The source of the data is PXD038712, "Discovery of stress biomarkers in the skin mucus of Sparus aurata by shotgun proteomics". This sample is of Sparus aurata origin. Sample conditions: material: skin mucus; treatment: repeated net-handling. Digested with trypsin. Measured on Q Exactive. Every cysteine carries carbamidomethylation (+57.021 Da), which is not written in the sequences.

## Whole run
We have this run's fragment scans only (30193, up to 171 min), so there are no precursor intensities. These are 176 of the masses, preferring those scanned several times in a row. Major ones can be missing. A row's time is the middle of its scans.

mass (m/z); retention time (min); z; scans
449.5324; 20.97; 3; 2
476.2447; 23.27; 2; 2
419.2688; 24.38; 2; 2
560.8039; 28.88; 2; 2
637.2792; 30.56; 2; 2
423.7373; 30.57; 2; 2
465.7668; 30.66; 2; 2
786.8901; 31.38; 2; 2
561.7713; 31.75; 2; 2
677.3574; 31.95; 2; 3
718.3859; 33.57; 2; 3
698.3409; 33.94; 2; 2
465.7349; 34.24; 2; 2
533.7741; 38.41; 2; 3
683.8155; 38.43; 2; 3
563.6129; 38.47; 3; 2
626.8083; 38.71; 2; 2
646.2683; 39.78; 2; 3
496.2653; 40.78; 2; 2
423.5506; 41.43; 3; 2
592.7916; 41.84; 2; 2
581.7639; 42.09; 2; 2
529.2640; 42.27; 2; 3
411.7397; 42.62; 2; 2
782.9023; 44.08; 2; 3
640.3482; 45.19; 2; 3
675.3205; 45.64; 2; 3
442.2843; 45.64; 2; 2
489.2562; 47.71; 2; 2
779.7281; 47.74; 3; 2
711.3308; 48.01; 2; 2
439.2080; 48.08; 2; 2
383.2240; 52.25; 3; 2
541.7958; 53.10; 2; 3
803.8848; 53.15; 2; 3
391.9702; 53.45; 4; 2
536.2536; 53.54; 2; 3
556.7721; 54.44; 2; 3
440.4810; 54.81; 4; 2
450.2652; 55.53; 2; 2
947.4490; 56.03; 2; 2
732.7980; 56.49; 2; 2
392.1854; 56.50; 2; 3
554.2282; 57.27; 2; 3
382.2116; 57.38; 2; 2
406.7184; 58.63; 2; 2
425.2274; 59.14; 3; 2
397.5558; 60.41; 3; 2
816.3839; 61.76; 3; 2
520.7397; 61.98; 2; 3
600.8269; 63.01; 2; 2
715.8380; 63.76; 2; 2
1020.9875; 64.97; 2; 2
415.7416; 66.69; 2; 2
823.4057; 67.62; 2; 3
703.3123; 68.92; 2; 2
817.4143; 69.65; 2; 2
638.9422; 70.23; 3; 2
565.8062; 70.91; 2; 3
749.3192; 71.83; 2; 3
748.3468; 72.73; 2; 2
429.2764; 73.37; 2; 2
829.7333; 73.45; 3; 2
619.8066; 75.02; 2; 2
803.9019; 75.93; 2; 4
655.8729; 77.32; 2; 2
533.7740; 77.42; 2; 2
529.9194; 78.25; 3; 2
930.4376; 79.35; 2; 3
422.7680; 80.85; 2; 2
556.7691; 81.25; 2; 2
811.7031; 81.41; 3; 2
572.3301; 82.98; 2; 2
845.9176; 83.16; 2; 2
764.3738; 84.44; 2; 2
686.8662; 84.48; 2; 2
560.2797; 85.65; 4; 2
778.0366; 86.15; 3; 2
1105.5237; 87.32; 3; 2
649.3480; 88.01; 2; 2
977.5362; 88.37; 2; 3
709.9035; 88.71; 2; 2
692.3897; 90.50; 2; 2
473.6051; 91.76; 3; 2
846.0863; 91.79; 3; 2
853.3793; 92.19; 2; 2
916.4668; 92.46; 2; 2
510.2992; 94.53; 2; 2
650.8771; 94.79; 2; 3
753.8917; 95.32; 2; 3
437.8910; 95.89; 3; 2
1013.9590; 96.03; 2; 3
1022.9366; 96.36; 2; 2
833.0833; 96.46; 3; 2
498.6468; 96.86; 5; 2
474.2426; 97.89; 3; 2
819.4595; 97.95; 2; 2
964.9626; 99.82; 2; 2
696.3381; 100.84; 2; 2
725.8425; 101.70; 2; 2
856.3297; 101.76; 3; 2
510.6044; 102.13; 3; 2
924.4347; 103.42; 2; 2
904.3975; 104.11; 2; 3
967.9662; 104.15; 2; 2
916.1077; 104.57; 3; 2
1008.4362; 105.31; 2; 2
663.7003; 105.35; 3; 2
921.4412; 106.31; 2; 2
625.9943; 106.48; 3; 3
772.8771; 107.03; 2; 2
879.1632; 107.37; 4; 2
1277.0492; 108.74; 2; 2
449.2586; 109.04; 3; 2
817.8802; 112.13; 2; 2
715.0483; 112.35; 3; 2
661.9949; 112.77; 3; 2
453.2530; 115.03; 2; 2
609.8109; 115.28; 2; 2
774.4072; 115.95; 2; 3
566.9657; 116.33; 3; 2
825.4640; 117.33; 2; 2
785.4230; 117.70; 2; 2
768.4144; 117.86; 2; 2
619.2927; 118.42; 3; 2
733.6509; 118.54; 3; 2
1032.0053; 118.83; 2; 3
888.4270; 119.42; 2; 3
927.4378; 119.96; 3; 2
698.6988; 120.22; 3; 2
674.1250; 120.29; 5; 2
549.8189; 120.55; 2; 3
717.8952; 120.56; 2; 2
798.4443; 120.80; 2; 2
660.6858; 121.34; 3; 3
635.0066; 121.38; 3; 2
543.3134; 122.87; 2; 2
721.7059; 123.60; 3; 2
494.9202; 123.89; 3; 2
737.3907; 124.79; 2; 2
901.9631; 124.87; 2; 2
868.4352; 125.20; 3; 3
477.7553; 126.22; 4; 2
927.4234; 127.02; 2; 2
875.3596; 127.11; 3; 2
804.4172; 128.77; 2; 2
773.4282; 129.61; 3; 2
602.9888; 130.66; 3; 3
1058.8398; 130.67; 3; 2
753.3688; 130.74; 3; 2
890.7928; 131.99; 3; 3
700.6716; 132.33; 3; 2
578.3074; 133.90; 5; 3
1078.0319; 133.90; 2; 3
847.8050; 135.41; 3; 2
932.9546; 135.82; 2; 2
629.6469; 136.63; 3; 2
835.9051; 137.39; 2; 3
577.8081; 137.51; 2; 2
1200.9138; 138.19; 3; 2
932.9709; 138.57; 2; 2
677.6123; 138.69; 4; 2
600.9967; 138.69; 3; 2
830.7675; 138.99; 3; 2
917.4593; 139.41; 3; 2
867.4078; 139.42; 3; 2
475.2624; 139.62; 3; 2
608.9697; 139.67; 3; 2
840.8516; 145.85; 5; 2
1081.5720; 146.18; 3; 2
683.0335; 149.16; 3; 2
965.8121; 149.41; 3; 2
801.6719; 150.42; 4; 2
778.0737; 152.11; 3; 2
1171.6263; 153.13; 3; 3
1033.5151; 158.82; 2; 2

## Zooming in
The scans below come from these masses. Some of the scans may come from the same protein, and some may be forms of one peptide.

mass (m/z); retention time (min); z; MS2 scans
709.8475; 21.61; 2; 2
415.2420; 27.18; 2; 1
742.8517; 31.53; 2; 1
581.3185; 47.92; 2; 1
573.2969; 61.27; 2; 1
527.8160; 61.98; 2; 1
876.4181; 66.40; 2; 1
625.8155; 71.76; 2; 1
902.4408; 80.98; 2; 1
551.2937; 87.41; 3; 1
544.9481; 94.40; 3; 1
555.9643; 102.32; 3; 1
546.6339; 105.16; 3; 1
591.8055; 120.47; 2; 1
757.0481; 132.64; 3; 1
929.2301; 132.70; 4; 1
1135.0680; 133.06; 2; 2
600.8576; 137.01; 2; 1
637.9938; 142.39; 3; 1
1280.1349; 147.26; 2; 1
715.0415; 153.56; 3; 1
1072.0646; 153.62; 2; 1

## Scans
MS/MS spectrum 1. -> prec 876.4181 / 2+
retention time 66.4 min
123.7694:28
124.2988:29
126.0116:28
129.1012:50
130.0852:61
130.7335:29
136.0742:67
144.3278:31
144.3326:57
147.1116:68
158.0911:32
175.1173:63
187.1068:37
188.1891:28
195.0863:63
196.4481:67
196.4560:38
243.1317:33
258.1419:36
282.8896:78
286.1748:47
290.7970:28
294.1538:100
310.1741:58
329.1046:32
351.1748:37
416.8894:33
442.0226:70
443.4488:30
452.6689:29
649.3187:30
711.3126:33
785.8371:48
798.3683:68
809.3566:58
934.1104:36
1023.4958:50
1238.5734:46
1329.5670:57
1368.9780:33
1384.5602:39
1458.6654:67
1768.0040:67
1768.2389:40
Labelled peaks:
y1 +K	147.1116
y2 +Y	310.1741
y8	1023.4958
y10 +NT	1238.5734
y12 +GY	1458.6654
y13++ +H	798.3683
b3 +VGH	294.1538
b4 +G	351.1748
b12	1329.5670
y1-NH3	130.0852
y5-NH3	649.3187
b7-H2O	711.3126
a2	129.1012
imm Y	136.0742
Proposed peptide: VGHGYNTLEDQDLYK (99%)

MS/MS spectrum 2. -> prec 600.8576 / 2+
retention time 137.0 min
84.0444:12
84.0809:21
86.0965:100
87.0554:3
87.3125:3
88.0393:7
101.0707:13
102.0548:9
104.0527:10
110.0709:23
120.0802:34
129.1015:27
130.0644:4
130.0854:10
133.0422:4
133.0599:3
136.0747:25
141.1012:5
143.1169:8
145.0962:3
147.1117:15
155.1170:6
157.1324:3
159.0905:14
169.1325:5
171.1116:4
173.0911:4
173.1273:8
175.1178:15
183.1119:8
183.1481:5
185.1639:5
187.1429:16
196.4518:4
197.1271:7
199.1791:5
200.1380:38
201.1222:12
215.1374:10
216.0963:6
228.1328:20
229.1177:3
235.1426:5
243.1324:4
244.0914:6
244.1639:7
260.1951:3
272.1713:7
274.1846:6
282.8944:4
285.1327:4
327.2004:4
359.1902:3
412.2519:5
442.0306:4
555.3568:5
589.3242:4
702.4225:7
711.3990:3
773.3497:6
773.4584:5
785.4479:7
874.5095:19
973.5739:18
Labelled peaks:
y1 +R	175.1178
y2 +P	272.1713
y5 +GLI	555.3568
y6 +F	702.4225
y7 +A	773.4584
y8 +T	874.5095
y9 +V	973.5739
b2 +NI	228.1328
b3 +V	327.2004
a1	87.0554
a2	200.1380
internal GL-CO	143.1169
internal TA-CO	145.0962
internal GL	171.1116
internal TA	173.0911
internal VT-CO	173.1273
internal VT-H2O	183.1119
internal VT	201.1222
imm L/I	86.0965
imm F	120.0802
Proposed peptide: NIVTAFGLIPR (99%)

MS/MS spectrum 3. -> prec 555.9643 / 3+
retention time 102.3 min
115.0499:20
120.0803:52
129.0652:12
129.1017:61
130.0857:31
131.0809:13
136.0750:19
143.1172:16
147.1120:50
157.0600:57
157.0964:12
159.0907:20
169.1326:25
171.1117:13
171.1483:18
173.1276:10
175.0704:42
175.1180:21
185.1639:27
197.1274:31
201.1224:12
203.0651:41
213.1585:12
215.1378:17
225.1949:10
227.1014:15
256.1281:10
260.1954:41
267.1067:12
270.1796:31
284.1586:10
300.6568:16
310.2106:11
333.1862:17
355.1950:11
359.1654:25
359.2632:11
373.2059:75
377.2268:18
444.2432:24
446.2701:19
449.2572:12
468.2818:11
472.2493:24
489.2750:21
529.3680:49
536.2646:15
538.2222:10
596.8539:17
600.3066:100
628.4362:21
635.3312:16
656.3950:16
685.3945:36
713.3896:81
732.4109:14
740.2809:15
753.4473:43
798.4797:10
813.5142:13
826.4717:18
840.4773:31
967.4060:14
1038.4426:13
Labelled peaks:
y1 +K	147.1120
y2 +L	260.1954
y3 +V	359.2632
y5 +GL	529.3680
y6 +V	628.4362
y8 +NA	813.5142
y11++ +HEI	596.8539
y14++ +DGV	732.4109
b2 +SD	203.0651
b7	740.2809
b9 +IN	967.4060
b10 +A	1038.4426
y1-H2O	129.1017
y1-NH3	130.0857
a2	175.0704
internal VGL	270.1796
Proposed peptide: SDDGVHEINAVGLVLK (99%)
Another precursor seems to contribute: RSDIQLLSPVLAPEK (3+, m/z 555.99): b3 359.1654, y3 373.2059, y4 444.2432, b4 472.2493, b5 600.3066, y6 656.3950, b6 713.3896, y7 753.4473, b7 826.4717, y8 840.4773

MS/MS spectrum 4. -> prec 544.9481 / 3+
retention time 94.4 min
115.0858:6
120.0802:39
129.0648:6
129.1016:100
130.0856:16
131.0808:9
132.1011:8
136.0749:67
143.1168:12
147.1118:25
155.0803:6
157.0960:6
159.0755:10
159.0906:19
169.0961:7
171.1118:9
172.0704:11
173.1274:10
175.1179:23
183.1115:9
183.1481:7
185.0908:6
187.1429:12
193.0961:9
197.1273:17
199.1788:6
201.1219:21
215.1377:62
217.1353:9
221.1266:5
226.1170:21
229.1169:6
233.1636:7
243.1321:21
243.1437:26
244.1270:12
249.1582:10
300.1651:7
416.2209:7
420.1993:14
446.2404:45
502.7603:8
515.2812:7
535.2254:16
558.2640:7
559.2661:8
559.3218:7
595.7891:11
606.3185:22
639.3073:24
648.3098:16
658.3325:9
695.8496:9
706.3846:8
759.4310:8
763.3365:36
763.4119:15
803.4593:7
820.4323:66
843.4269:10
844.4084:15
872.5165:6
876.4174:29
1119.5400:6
Labelled peaks:
y1 +R	175.1179
y3 +NM	420.1993
y4 +D	535.2254
y5 +I	648.3098
y6 +D	763.3365
y7 +L	876.4174
y8++ +K	502.7603
y9 +D	1119.5400
y10++ +A	595.7891
y11++ +S	639.3073
y12++ +L	695.8496
b2 +EL	243.1321
a2	215.1377
Proposed peptide: ELLSADKLDIDNMR (99%)

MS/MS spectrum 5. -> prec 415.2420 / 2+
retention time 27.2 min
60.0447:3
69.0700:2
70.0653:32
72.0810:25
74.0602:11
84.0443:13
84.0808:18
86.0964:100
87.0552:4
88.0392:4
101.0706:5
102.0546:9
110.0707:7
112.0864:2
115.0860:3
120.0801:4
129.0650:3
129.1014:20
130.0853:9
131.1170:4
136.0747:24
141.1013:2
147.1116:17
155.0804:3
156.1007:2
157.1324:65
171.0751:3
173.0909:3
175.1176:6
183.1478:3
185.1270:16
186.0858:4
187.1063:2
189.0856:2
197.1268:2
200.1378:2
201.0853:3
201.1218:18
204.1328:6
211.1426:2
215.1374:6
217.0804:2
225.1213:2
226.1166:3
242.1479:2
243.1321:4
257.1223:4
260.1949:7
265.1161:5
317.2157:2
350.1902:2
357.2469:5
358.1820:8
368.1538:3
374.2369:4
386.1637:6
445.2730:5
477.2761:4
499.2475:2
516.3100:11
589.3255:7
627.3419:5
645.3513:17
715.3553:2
Labelled peaks:
y1 +K	147.1116
y2 +I	260.1949
y3 +N	374.2369
y4 +A	445.2730
y5 +A	516.3100
y6 +E	645.3513
b2 +AL	185.1270
y1-H2O	129.1014
y1-NH3	130.0853
y6-H2O	627.3419
a2	157.1324
internal EA-CO	173.0909
internal AN	186.0858
internal EA	201.0853
internal LE-CO	215.1374
internal LE-H2O	225.1213
internal LE	243.1321
internal AAN	257.1223
internal EAAN	386.1637
imm E-H2O	84.0443
imm K-NH3	84.0808
imm L/I	86.0964
imm N	87.0552
imm E	102.0546
Proposed peptide: ALEAANIK (99%)

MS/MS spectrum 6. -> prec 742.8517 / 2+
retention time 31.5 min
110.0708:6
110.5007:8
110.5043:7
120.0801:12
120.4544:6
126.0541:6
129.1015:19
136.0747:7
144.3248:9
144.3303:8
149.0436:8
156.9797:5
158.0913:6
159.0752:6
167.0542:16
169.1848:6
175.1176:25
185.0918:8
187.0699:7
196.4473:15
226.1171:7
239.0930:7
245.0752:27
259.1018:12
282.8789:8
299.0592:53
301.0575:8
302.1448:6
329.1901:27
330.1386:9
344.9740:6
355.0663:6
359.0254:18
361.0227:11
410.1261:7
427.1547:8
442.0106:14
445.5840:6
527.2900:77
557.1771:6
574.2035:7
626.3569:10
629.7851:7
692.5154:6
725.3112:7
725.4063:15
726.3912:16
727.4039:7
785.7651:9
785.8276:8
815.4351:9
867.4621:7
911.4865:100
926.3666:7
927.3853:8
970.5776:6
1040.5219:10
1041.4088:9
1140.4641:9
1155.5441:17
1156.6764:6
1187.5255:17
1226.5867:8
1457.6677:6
Labelled peaks:
y1 +R	175.1176
y3 +PG	329.1901
y5 +PT	527.2900
y6 +V	626.3569
y7 +T	727.4039
y9 +PS	911.4865
y10 +E	1040.5219
y11 +D	1155.5441
y12 +A	1226.5867
b3 +GSN	259.1018
b4 +A	330.1386
b6 +DE	574.2035
y1-NH3	158.0913
b5-H2O	427.1547
b6-NH3	557.1771
a4	302.1448
Proposed peptide: GSNADEPSTVPTPGR (99%)

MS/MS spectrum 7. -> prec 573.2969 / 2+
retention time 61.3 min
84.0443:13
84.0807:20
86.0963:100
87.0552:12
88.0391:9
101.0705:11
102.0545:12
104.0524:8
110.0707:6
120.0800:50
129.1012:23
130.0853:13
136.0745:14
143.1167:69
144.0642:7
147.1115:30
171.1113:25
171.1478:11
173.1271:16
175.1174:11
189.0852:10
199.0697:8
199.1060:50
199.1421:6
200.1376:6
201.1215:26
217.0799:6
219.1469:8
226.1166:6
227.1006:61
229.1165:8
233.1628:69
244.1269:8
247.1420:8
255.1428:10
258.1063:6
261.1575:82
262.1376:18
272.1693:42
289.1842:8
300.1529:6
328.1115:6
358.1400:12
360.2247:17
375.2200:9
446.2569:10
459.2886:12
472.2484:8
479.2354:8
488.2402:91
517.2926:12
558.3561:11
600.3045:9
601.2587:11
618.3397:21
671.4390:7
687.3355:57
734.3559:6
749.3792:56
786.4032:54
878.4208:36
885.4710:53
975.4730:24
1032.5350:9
Labelled peaks:
y1 +K	147.1115
y2 +D	262.1376
y3 +L	375.2200
y4 +A	446.2569
y5 +A	517.2926
y6 +T	618.3397
y7 +M	749.3792
y8 +E	878.4208
y9 +P	975.4730
y9++	488.2402
b2 +AV	171.1113
y1-H2O	129.1012
y1-NH3	130.0853
y2-H2O	244.1269
y9-H2O++	479.2354
a2	143.1167
internal ALD	300.1529
internal PEM	358.1400
internal PEMTAA	601.2587
imm E-H2O	84.0443
imm K-NH3	84.0807
imm L/I	86.0963
imm D	88.0391
imm E	102.0545
imm M	104.0524
Proposed peptide: AVPEMTAALDK (99%)
Another precursor seems to contribute: IFVVSQAEPR (2+, m/z 573.32): y1 175.1174, b2 261.1575, y2 272.1693, b3 360.2247, y4 472.2484, y5 600.3045, y6 687.3355, y7 786.4032, y8 885.4710, y9 1032.5350

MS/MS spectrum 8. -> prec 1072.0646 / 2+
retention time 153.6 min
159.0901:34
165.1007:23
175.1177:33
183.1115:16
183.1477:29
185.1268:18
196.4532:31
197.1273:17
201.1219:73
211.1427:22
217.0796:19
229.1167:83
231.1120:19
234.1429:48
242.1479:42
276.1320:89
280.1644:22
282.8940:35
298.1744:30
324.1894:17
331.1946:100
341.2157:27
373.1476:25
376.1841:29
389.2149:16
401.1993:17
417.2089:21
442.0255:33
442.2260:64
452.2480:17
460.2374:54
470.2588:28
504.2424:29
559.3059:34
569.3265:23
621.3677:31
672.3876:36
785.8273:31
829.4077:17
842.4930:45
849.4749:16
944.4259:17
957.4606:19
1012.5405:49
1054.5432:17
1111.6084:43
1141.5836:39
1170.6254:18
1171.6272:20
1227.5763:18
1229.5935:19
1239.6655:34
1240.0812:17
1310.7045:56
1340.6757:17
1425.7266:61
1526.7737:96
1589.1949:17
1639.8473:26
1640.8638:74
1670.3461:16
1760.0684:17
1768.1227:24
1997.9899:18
Labelled peaks:
y1 +R	175.1177
y5	621.3677
y7 +EV	849.4749
y8 +Y	1012.5405
y9 +V	1111.6084
y10 +Q	1239.6655
y11 +A	1310.7045
y12 +D	1425.7266
y13 +T	1526.7737
y14 +L	1639.8473
b2 +DI	229.1167
b3 +F	376.1841
b4 +Q	504.2424
a2	201.1219
internal IFQ	389.2149
internal LTDA	401.1993
Proposed peptide: DIFQLTDAQVYEVFSVIR (90%)

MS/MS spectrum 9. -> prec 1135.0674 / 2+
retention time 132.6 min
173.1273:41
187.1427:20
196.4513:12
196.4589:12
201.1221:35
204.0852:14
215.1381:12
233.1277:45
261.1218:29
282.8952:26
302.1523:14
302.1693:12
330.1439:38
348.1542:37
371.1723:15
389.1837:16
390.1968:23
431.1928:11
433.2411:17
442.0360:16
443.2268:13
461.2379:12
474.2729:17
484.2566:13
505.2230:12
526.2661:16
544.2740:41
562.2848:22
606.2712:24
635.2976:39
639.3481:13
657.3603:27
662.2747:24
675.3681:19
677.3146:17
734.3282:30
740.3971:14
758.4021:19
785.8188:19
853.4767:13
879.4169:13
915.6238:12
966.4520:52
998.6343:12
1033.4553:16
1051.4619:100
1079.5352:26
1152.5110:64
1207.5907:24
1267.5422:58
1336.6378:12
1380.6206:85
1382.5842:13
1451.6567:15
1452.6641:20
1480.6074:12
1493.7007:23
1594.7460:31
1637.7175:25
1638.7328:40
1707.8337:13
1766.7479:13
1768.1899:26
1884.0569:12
Labelled peaks:
y4	390.1968
y5 +D	505.2230
y6 +T	606.2712
y8 +GA	734.3282
y11 +PGY	1051.4619
y12 +T	1152.5110
y13 +D	1267.5422
y14 +I	1380.6206
y15 +I	1493.7007
y16 +T	1594.7460
y17 +L	1707.8337
b2 +TL	215.1381
b5 +PYS	562.2848
b6 +L	675.3681
y11-H2O	1033.4553
b5-H2O	544.2740
b6-H2O	657.3603
b7-H2O	758.4021
a2	187.1427
internal PY-CO	233.1277
internal PY	261.1218
internal SLT	302.1693
internal PYS-H2O	330.1439
internal PYS	348.1542
internal LPYS	461.2379
Proposed peptide: TLPYSLTIIDTPGYGATDGADK (99%)
Another precursor seems to contribute: SIMGLEGEDEGAISMLSDNTAK (2+, m/z 1134.52): b2 201.1221, b4 389.1837, y4 433.2411, y6 635.2976, y8 879.4169, y9 966.4520, y10 1079.5352, y12 1207.5907, y13 1336.6378, y14 1451.6567, y16 1637.7175

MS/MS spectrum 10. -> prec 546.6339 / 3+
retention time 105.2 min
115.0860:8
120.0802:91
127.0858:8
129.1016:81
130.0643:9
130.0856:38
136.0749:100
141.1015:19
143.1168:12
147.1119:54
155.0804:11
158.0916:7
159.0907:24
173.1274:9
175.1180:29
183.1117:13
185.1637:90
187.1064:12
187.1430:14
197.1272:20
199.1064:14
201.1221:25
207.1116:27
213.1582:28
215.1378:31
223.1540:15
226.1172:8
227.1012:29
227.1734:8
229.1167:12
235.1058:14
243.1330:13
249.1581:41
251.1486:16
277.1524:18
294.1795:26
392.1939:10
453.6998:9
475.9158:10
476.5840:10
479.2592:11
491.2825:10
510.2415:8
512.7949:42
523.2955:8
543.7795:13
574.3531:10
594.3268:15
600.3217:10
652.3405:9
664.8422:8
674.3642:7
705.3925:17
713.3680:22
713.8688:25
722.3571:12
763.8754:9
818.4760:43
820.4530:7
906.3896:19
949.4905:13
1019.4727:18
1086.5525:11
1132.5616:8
Labelled peaks:
y1 +K	147.1119
y2 +F	294.1795
y7	820.4530
y8 +E	949.4905
y9 +H	1086.5525
y9++	543.7795
y10++ +I	600.3217
y11++ +E	664.8422
y12++ +P	713.3680
y12+++	475.9158
b2 +LV	213.1582
y1-H2O	129.1016
y1-NH3	130.0856
y2-NH3	277.1524
a2	185.1637
imm F	120.0802
y12++ isotope	713.8688
Proposed peptide: LVPEIHEEGNLLFK (99%)

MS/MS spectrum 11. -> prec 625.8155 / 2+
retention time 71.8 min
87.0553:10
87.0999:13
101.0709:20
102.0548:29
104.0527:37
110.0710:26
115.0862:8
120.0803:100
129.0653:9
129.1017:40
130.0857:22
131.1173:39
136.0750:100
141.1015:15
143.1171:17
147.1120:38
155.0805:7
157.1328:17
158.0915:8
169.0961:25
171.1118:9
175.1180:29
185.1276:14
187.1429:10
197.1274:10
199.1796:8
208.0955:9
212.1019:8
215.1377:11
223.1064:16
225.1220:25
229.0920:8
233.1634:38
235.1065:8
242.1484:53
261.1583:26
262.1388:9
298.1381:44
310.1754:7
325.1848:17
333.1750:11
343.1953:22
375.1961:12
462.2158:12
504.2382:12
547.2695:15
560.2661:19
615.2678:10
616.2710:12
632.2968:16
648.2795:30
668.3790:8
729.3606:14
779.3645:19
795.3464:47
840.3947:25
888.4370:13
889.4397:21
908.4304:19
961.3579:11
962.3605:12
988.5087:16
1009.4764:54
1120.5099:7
Labelled peaks:
y1 +K	147.1120
y2 +D	262.1388
y3 +A	333.1750
y4 +E	462.2158
y6 +GE	648.2795
y7 +F	795.3464
y8 +I	908.4304
y9 +T	1009.4764
b2 +IQ	242.1484
b3 +T	343.1953
y1-H2O	129.1017
y1-NH3	130.0857
y10-NH3	1120.5099
y10-H2O++	560.2661
b2-NH3	225.1220
b3-H2O	325.1848
imm Q	101.0709
imm E	102.0548
imm F	120.0803
Proposed peptide: IQTIFGEEADK (99%)

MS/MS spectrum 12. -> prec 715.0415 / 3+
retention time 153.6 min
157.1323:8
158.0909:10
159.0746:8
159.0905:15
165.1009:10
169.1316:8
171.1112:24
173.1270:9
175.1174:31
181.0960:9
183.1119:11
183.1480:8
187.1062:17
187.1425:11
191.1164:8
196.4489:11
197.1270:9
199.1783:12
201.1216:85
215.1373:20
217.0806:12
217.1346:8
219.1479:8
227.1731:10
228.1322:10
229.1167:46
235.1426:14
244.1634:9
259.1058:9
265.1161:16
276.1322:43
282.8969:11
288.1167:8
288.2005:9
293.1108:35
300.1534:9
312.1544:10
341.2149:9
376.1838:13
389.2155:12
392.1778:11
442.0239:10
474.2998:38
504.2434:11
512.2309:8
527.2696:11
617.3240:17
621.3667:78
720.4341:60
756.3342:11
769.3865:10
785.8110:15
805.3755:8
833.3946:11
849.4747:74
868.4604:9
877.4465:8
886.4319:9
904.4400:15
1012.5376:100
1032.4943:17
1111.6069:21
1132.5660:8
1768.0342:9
The same neutral mass as scan 8, at another charge and at about the same time. The peaks in common include that scan's b2, b3, b4, y1, y5, y7, y8 and y9.
Labelled peaks:
y1 +R	175.1174
y2 +I	288.2005
y4 +SV	474.2998
y5 +F	621.3667
y6 +V	720.4341
y7 +E	849.4747
y8 +Y	1012.5376
y9 +V	1111.6069
b2 +DI	229.1167
b3 +F	376.1838
b4 +Q	504.2434
b5 +L	617.3240
b7 +TD	833.3946
b8 +A	904.4400
b9 +Q	1032.4943
y1-NH3	158.0909
a2	201.1216
internal SV	187.1062
internal LT-CO	187.1425
internal LT-H2O	197.1270
internal LT	215.1373
internal TD	217.0806
internal QV	228.1322
internal YE-CO	265.1161
internal FQ	276.1322
internal TDA	288.1167
internal YE	293.1108
internal IFQ	389.2155
internal VYE	392.1778
Proposed peptide: DIFQLTDAQVYEVFSVIR (99%)

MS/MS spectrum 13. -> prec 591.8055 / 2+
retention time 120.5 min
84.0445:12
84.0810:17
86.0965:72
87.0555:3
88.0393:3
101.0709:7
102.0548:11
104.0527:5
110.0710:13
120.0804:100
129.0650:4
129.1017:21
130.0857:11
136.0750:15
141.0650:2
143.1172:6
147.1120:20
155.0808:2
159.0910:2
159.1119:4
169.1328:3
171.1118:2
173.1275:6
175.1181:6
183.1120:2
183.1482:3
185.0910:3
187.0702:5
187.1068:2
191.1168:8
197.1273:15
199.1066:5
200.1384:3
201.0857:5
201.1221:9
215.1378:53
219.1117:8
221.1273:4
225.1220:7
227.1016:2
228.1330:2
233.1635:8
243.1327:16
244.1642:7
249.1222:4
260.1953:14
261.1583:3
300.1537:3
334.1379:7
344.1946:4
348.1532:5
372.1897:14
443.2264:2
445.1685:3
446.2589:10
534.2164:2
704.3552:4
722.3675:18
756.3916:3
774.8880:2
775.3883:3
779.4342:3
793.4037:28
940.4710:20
Labelled peaks:
y1 +K	147.1120
y2 +L	260.1953
y4 +GE	446.2589
y6 +EF	722.3675
y7 +A	793.4037
y8 +F	940.4710
b2 +EL	243.1327
y1-H2O	129.1017
y1-NH3	130.0857
y6-H2O	704.3552
y7-H2O	775.3883
b2-H2O	225.1220
b3-H2O	372.1897
b4-H2O	443.2264
a1	102.0548
a2	215.1378
internal GE	187.0702
internal FA-CO	191.1168
internal AE	201.0857
internal FA	219.1117
internal LF-CO	233.1635
internal LF	261.1583
internal GEL	300.1537
internal EFG	334.1379
internal FAE	348.1532
imm E-H2O	84.0445
imm K-NH3	84.0810
imm L/I	86.0965
imm F	120.0804
Proposed peptide: ELFAEFGELK (99%)

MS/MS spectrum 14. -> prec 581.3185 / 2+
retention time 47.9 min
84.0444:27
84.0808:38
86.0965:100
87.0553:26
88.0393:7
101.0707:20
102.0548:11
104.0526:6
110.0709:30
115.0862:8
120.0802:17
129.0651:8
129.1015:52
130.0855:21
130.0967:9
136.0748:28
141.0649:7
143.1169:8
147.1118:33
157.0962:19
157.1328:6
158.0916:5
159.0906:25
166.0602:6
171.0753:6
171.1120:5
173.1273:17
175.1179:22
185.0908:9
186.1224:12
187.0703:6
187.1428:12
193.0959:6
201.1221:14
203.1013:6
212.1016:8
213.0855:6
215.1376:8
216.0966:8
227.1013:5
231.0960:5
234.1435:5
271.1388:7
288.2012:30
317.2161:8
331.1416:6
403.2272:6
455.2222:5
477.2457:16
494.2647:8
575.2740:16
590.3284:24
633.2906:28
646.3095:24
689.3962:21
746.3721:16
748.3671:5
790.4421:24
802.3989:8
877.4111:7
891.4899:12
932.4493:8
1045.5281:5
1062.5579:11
Labelled peaks:
y1 +K	147.1118
y3 +GI	317.2161
y4 +C	477.2457
y5 +I	590.3284
y6 +V	689.3962
y7 +T	790.4421
y8 +T	891.4899
y10 +GN	1062.5579
b2 +VG	157.0962
b3 +N	271.1388
y1-NH3	130.0855
y9-H2O++	494.2647
y10-NH3	1045.5281
b5-H2O	455.2222
a2	129.1015
internal ICG	331.1416
imm K-NH3	84.0808
imm L/I	86.0965
imm N	87.0553
Proposed peptide: VGNTTVICGIK (99%)

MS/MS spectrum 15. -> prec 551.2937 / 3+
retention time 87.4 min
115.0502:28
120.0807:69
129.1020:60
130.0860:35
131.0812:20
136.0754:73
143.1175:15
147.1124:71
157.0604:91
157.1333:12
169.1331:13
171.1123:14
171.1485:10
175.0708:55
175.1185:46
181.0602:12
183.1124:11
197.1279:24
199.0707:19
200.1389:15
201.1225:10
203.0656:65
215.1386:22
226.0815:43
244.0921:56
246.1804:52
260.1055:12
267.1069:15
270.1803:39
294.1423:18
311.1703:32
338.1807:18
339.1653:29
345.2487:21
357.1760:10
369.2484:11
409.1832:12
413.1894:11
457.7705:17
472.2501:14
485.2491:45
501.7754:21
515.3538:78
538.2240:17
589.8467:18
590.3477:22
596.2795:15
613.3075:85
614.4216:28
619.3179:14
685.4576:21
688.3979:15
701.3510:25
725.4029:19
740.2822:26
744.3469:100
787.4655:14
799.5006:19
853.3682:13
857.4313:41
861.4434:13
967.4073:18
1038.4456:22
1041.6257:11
Labelled peaks:
y1 +K	147.1124
y2 +V	246.1804
y3 +V	345.2487
y5 +GL	515.3538
y6 +V	614.4216
y7 +A	685.4576
y8 +N	799.5006
y10 +EI	1041.6257
y11++ +H	589.8467
y14++ +DGV	725.4029
b2 +SD	203.0656
b7	740.2822
b8 +I	853.3682
b9 +N	967.4073
b10 +A	1038.4456
y1-H2O	129.1020
y1-NH3	130.0860
a2	175.0708
internal VGL	270.1803
internal EIN-H2O	339.1653
internal EIN	357.1760
internal VGLV	369.2484
internal DGVH	409.1832
y11++ isotope	590.3477
Proposed peptide: SDDGVHEINAVGLVVK (99%)

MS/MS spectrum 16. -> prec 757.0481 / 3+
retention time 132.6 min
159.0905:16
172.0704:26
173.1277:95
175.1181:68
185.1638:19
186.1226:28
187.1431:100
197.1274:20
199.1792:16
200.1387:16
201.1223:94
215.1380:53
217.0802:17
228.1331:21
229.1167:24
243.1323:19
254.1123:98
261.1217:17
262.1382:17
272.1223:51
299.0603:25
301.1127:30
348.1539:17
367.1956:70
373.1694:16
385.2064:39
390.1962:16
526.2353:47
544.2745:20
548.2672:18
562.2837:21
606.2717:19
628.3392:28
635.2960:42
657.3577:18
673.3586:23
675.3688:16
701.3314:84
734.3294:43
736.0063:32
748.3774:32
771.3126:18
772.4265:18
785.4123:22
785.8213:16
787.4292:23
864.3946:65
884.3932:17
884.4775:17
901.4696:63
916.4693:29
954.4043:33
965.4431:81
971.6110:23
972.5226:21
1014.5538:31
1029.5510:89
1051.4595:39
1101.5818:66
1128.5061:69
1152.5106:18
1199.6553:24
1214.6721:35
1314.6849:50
The same neutral mass as scan 9, at another charge and at about the same time. Shared peaks include that scan's b2, b5, b6, y4, y6, y8, y11 and y12.
Labelled peaks:
y2 +DK	262.1382
y4 +GA	390.1962
y6 +TD	606.2717
y8 +GA	734.3294
y10 +GY	954.4043
y11 +P	1051.4595
y11++	526.2353
y12 +T	1152.5106
b2 +TL	215.1380
b5 +PYS	562.2837
b6 +L	675.3688
y4-NH3	373.1694
b2-H2O	197.1274
b5-H2O	544.2745
b6-H2O	657.3577
a2	187.1431
internal PYS	348.1539
Proposed peptide: TLPYSLTIIDTPGYGATDGADK (90%)

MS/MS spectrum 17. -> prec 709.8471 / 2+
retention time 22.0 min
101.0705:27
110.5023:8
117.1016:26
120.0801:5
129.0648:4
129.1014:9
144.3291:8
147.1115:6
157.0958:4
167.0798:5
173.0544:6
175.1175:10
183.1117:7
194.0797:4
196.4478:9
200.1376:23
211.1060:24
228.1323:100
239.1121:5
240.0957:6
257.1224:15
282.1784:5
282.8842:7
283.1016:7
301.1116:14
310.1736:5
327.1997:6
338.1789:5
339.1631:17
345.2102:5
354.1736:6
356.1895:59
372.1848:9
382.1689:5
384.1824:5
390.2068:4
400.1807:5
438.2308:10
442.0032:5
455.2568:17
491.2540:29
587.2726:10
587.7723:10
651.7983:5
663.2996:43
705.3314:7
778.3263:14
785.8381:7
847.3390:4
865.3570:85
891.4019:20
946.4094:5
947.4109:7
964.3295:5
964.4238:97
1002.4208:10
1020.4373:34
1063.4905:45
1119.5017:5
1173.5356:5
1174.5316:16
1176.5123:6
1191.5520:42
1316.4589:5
Labelled peaks:
y1 +R	175.1175
y3 +QS	390.2068
y4 +T	491.2540
y6 +GD	663.2996
y7 +D	778.3263
y8 +S	865.3570
y9 +V	964.4238
y10 +V	1063.4905
y11 +Q	1191.5520
b2 +VQ	228.1323
b3 +Q	356.1895
b4 +V	455.2568
y8-H2O	847.3390
y9-H2O	946.4094
y11-H2O	1173.5356
y11-NH3	1174.5316
y11-H2O++	587.2726
y12-NH3++	651.7983
b2-NH3	211.1060
b3-H2O	338.1789
b3-NH3	339.1631
b4-NH3	438.2308
a2	200.1376
internal DG	173.0544
internal QQ	257.1224
internal QVV	327.1997
imm Q	101.0705
y11-H2O++ isotope	587.7723
Proposed peptide: VQQVVSDGDTQSR (99%)

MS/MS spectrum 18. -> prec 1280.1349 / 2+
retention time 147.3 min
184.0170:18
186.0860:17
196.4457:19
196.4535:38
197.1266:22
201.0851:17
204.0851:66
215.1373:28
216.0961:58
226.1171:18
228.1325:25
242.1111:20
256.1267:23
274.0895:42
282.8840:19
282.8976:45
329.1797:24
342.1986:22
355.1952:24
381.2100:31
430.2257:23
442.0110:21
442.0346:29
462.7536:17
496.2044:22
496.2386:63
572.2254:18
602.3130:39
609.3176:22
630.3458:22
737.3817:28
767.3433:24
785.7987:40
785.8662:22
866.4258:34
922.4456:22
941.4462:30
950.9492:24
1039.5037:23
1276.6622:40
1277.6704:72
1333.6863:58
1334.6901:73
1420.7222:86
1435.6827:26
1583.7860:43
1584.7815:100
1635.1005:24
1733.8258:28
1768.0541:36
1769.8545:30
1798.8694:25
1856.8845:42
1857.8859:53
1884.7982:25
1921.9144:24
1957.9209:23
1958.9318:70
Labelled peaks:
y3 +SFK	381.2100
y4 +D	496.2386
y5 +I	609.3176
y6 +Q	737.3817
y7 +E	866.4258
y11	1276.6622
y12 +G	1333.6863
y13 +S	1420.7222
y14 +Y	1583.7860
y15 +W	1769.8545
y16 +S	1856.8845
y17 +T	1957.9209
b6	602.3130
b3-H2O	256.1267
internal SGP	242.1111
internal SQL	329.1797
internal GPSL	355.1952
internal SQLT	430.2257
y12 isotope	1334.6901
y16 isotope	1857.8859
Proposed peptide: SSVSQLTSWYSGPSLLEQIDSFK (99%)

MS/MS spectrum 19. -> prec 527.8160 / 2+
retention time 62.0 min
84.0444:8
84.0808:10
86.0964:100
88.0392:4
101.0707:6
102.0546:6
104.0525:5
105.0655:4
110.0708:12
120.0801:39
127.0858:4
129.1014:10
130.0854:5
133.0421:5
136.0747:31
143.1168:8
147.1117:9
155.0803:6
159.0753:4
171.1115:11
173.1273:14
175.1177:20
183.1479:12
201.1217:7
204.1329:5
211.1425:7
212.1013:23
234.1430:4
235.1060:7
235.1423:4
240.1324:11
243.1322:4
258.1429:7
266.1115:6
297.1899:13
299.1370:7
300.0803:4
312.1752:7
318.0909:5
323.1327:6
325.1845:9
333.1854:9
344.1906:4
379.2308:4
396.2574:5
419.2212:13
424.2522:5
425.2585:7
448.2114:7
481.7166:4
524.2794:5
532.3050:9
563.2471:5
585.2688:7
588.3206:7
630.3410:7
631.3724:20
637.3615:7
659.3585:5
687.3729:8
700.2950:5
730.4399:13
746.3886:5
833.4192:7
Labelled peaks:
y1 +K	147.1117
y2 +G	204.1329
y4 +SQ	419.2212
y5 +I	532.3050
y6 +V	631.3724
y7 +V	730.4399
b3 +GGP	212.1013
b4 +L	325.1845
b5 +V	424.2522
y1-H2O	129.1014
y1-NH3	130.0854
y5-NH3++	258.1429
a4	297.1899
a5	396.2574
imm Q-NH3	84.0444
imm K-NH3	84.0808
imm L/I	86.0964
imm Q	101.0707
Proposed peptide: GGPLVVISQGK (99%)

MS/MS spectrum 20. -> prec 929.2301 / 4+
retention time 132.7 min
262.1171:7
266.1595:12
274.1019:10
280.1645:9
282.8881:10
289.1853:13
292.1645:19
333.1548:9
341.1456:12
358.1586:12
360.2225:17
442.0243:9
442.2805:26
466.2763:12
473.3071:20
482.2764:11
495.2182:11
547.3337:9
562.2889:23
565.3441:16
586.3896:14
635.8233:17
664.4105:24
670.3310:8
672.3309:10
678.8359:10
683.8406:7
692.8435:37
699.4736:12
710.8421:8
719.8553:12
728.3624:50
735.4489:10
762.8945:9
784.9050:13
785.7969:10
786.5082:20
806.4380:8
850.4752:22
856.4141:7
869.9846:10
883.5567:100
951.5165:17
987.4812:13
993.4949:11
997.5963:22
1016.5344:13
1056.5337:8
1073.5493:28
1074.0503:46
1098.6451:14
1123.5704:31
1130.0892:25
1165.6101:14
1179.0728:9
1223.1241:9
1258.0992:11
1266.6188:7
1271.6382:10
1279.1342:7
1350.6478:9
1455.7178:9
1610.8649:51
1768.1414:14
Labelled peaks:
y3 +AAK	289.1853
y4 +A	360.2225
y5 +L	473.3071
y6 +I	586.3896
y7 +L	699.4736
y8 +S	786.5082
y9 +P	883.5567
y9++	442.2805
y10 +N	997.5963
y11 +T	1098.6451
y16	1610.8649
y17++ +K	869.9846
y20++ +DEY	1073.5493
y21++ +I	1130.0892
y22++ +A	1165.6101
b2 +KH	266.1595
b4 +TV	466.2763
b5 +V	565.3441
b6 +V	664.4105
b7 +A	735.4489
b8 +D	850.4752
b9 +T	951.5165
b11 +GD	1123.5704
b11++	562.2889
b12++ +F	635.8233
b13++ +N	692.8435
b14 +A	1455.7178
b14++	728.3624
b15++ +I	784.9050
b23++	1258.0992
b5-H2O	547.3337
b13-H2O++	683.8406
b14-NH3++	719.8553
b25-NH3++	1350.6478
internal FN	262.1171
internal DTG	274.1019
internal YK	292.1645
internal FNA	333.1548
internal PQD	341.1456
internal IDE	358.1586
y20++ isotope	1074.0503
Proposed peptide: KHTVVVADTGDFNAIDEYKPQDATTNPSLILAAAK (99%)

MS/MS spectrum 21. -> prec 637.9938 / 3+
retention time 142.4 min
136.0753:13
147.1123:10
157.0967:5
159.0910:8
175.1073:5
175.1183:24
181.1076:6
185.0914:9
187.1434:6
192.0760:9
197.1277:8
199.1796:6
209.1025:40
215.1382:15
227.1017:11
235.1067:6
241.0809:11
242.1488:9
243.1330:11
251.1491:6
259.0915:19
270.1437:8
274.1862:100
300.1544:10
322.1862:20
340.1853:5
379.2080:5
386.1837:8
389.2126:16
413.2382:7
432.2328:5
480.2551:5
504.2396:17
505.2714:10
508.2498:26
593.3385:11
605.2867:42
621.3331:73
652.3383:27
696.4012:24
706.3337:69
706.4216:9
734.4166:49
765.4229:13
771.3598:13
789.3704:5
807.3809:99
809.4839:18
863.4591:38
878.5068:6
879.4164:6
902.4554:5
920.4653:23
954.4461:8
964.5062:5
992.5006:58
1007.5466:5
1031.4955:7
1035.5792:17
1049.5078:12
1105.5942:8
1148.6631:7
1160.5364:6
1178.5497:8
Labelled peaks:
y1 +R	175.1183
y2 +V	274.1862
y3 +D	389.2126
y4 +D	504.2396
y5 +T	605.2867
y6 +T	706.3337
y7 +T	807.3809
y8 +L	920.4653
y9 +E	1049.5078
y10 +E	1178.5497
b2 +AH	209.1025
b3 +L	322.1862
b4 +G	379.2080
b5 +E	508.2498
b6 +L	621.3331
b7 +I	734.4166
b8 +E	863.4591
b8++	432.2328
b9 +E	992.5006
b10 +L	1105.5942
y7-H2O	789.3704
y8-H2O	902.4554
y9-H2O	1031.4955
y10-H2O	1160.5364
a2	181.1076
a5	480.2551
a6	593.3385
a7	706.4216
a9	964.5062
internal LT-CO	187.1434
internal LT-H2O	197.1277
internal LT	215.1382
internal EE-H2O	241.0809
internal EL	243.1330
internal HL	251.1491
internal EE	259.0915
internal LGE	300.1544
internal LGEL	413.2382
Proposed peptide: AHLGELIEELTTTDDVR (99%)

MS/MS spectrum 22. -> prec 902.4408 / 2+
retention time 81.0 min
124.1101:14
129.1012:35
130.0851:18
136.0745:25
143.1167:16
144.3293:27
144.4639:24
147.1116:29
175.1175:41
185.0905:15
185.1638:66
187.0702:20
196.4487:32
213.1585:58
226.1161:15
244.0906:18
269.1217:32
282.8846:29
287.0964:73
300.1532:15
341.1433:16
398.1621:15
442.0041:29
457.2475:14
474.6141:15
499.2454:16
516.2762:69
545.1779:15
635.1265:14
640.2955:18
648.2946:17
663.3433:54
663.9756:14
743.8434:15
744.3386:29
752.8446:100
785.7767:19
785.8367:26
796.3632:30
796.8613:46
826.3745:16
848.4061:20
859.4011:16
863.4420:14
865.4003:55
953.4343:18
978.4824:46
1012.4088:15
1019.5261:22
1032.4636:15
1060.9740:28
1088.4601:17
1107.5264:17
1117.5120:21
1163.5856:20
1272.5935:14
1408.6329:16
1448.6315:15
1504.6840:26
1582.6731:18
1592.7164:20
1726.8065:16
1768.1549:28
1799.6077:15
Labelled peaks:
y1 +K	147.1116
y5	516.2762
y6 +F	663.3433
y8 +SD	865.4003
y9 +L	978.4824
y10 +E	1107.5264
y14	1504.6840
y14++	752.8446
y15++ +S	796.3632
b2 +LV	213.1585
y1-H2O	129.1012
y1-NH3	130.0851
y5-NH3	499.2454
y14-H2O++	743.8434
y14-NH3++	744.3386
a2	185.1638
internal PGN	269.1217
internal PGNE	398.1621
y15++ isotope	796.8613
Proposed peptide: LVSPGNEELSDFPNGTK (99%)

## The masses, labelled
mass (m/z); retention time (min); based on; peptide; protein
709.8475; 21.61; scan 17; VQQVVSDGDTQSR; RRM domain-containing protein (A0A671TNQ9)
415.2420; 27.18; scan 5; ALEAANIK; Septin-type G domain-containing protein (A0A671WIY5)
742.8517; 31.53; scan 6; GSNADEPSTVPTPGR; HBS1L
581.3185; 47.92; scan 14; VGNTTVICGIK; EXOSC8
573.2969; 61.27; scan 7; AVPEMTAALDK; ETFA
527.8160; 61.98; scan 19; GGPLVVISQGK; DPYSL2
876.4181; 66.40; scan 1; VGHGYNTLEDQDLYK; ADA
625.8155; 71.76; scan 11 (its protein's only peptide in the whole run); IQTIFGEEADK; GTPase IMAP family member 9-like (A0A671X9P4) (rests on one peptide)
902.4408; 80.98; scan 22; LVSPGNEELSDFPNGTK; AIP
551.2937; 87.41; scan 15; SDDGVHEINAVGLVVK; Septin-type G domain-containing protein (A0A671WIY5)
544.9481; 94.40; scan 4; ELLSADKLDIDNMR; PUS7
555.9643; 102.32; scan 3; SDDGVHEINAVGLVLK; a variant or close relative of Septin-type G domain-containing protein (A0A671WIY5)
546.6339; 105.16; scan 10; LVPEIHEEGNLLFK; AIP
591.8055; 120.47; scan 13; ELFAEFGELK; RRM domain-containing protein (A0A671TNQ9)
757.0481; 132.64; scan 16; TLPYSLTIIDTPGYGATDGADK; Septin-type G domain-containing protein (A0A671WIY5)
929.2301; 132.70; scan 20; KHTVVVADTGDFNAIDEYKPQDATTNPSLILAAAK; TALDO1
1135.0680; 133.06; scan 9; TLPYSLTIIDTPGYGATDGADK; Septin-type G domain-containing protein (A0A671WIY5)
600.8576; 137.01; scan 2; NIVTAFGLIPR; PUS7
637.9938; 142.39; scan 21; AHLGELIEELTTTDDVR; NK-lysin (A0A671U0E6)
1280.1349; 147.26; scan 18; SSVSQLTSWYSGPSLLEQIDSFK; HBS1L
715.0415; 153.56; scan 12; DIFQLTDAQVYEVFSVIR; DPYSL2
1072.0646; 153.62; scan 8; DIFQLTDAQVYEVFSVIR; DPYSL2

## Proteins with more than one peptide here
- Scans 2 and 4: 2 peptides of Pseudouridylate synthase 7 homolog (PUS7, A0A671YT09). These scans cover residues 427-437 and 517-530 of its 629 residues.
- Scans 3, 5, 9, 15 and 16: 4 peptides of Septin-type G domain-containing protein (A0A671WIY5) or of its close relatives.
- Scans 6 and 18: 2 peptides of HBS1-like protein (HBS1L, A0A671W8W9). These scans cover residues 239-253 and 473-495 of its 701 residues.
- Scans 8, 12 and 19: 2 peptides of Dihydropyrimidinase like 2b (DPYSL2, A0A671Z2J7). These scans cover residues 257-274 and 526-536 of its 658 residues.
- Scans 10 and 22: 2 peptides of peptidylprolyl isomerase (AIP, A0A671X2U0). These scans cover residues 17-33 and 179-192 of its 339 residues.
- Scans 13 and 17: 2 peptides of RRM domain-containing protein (LOC115591047, A0A671TNQ9). These scans cover residues 119-128 and 173-185 of its 264 residues.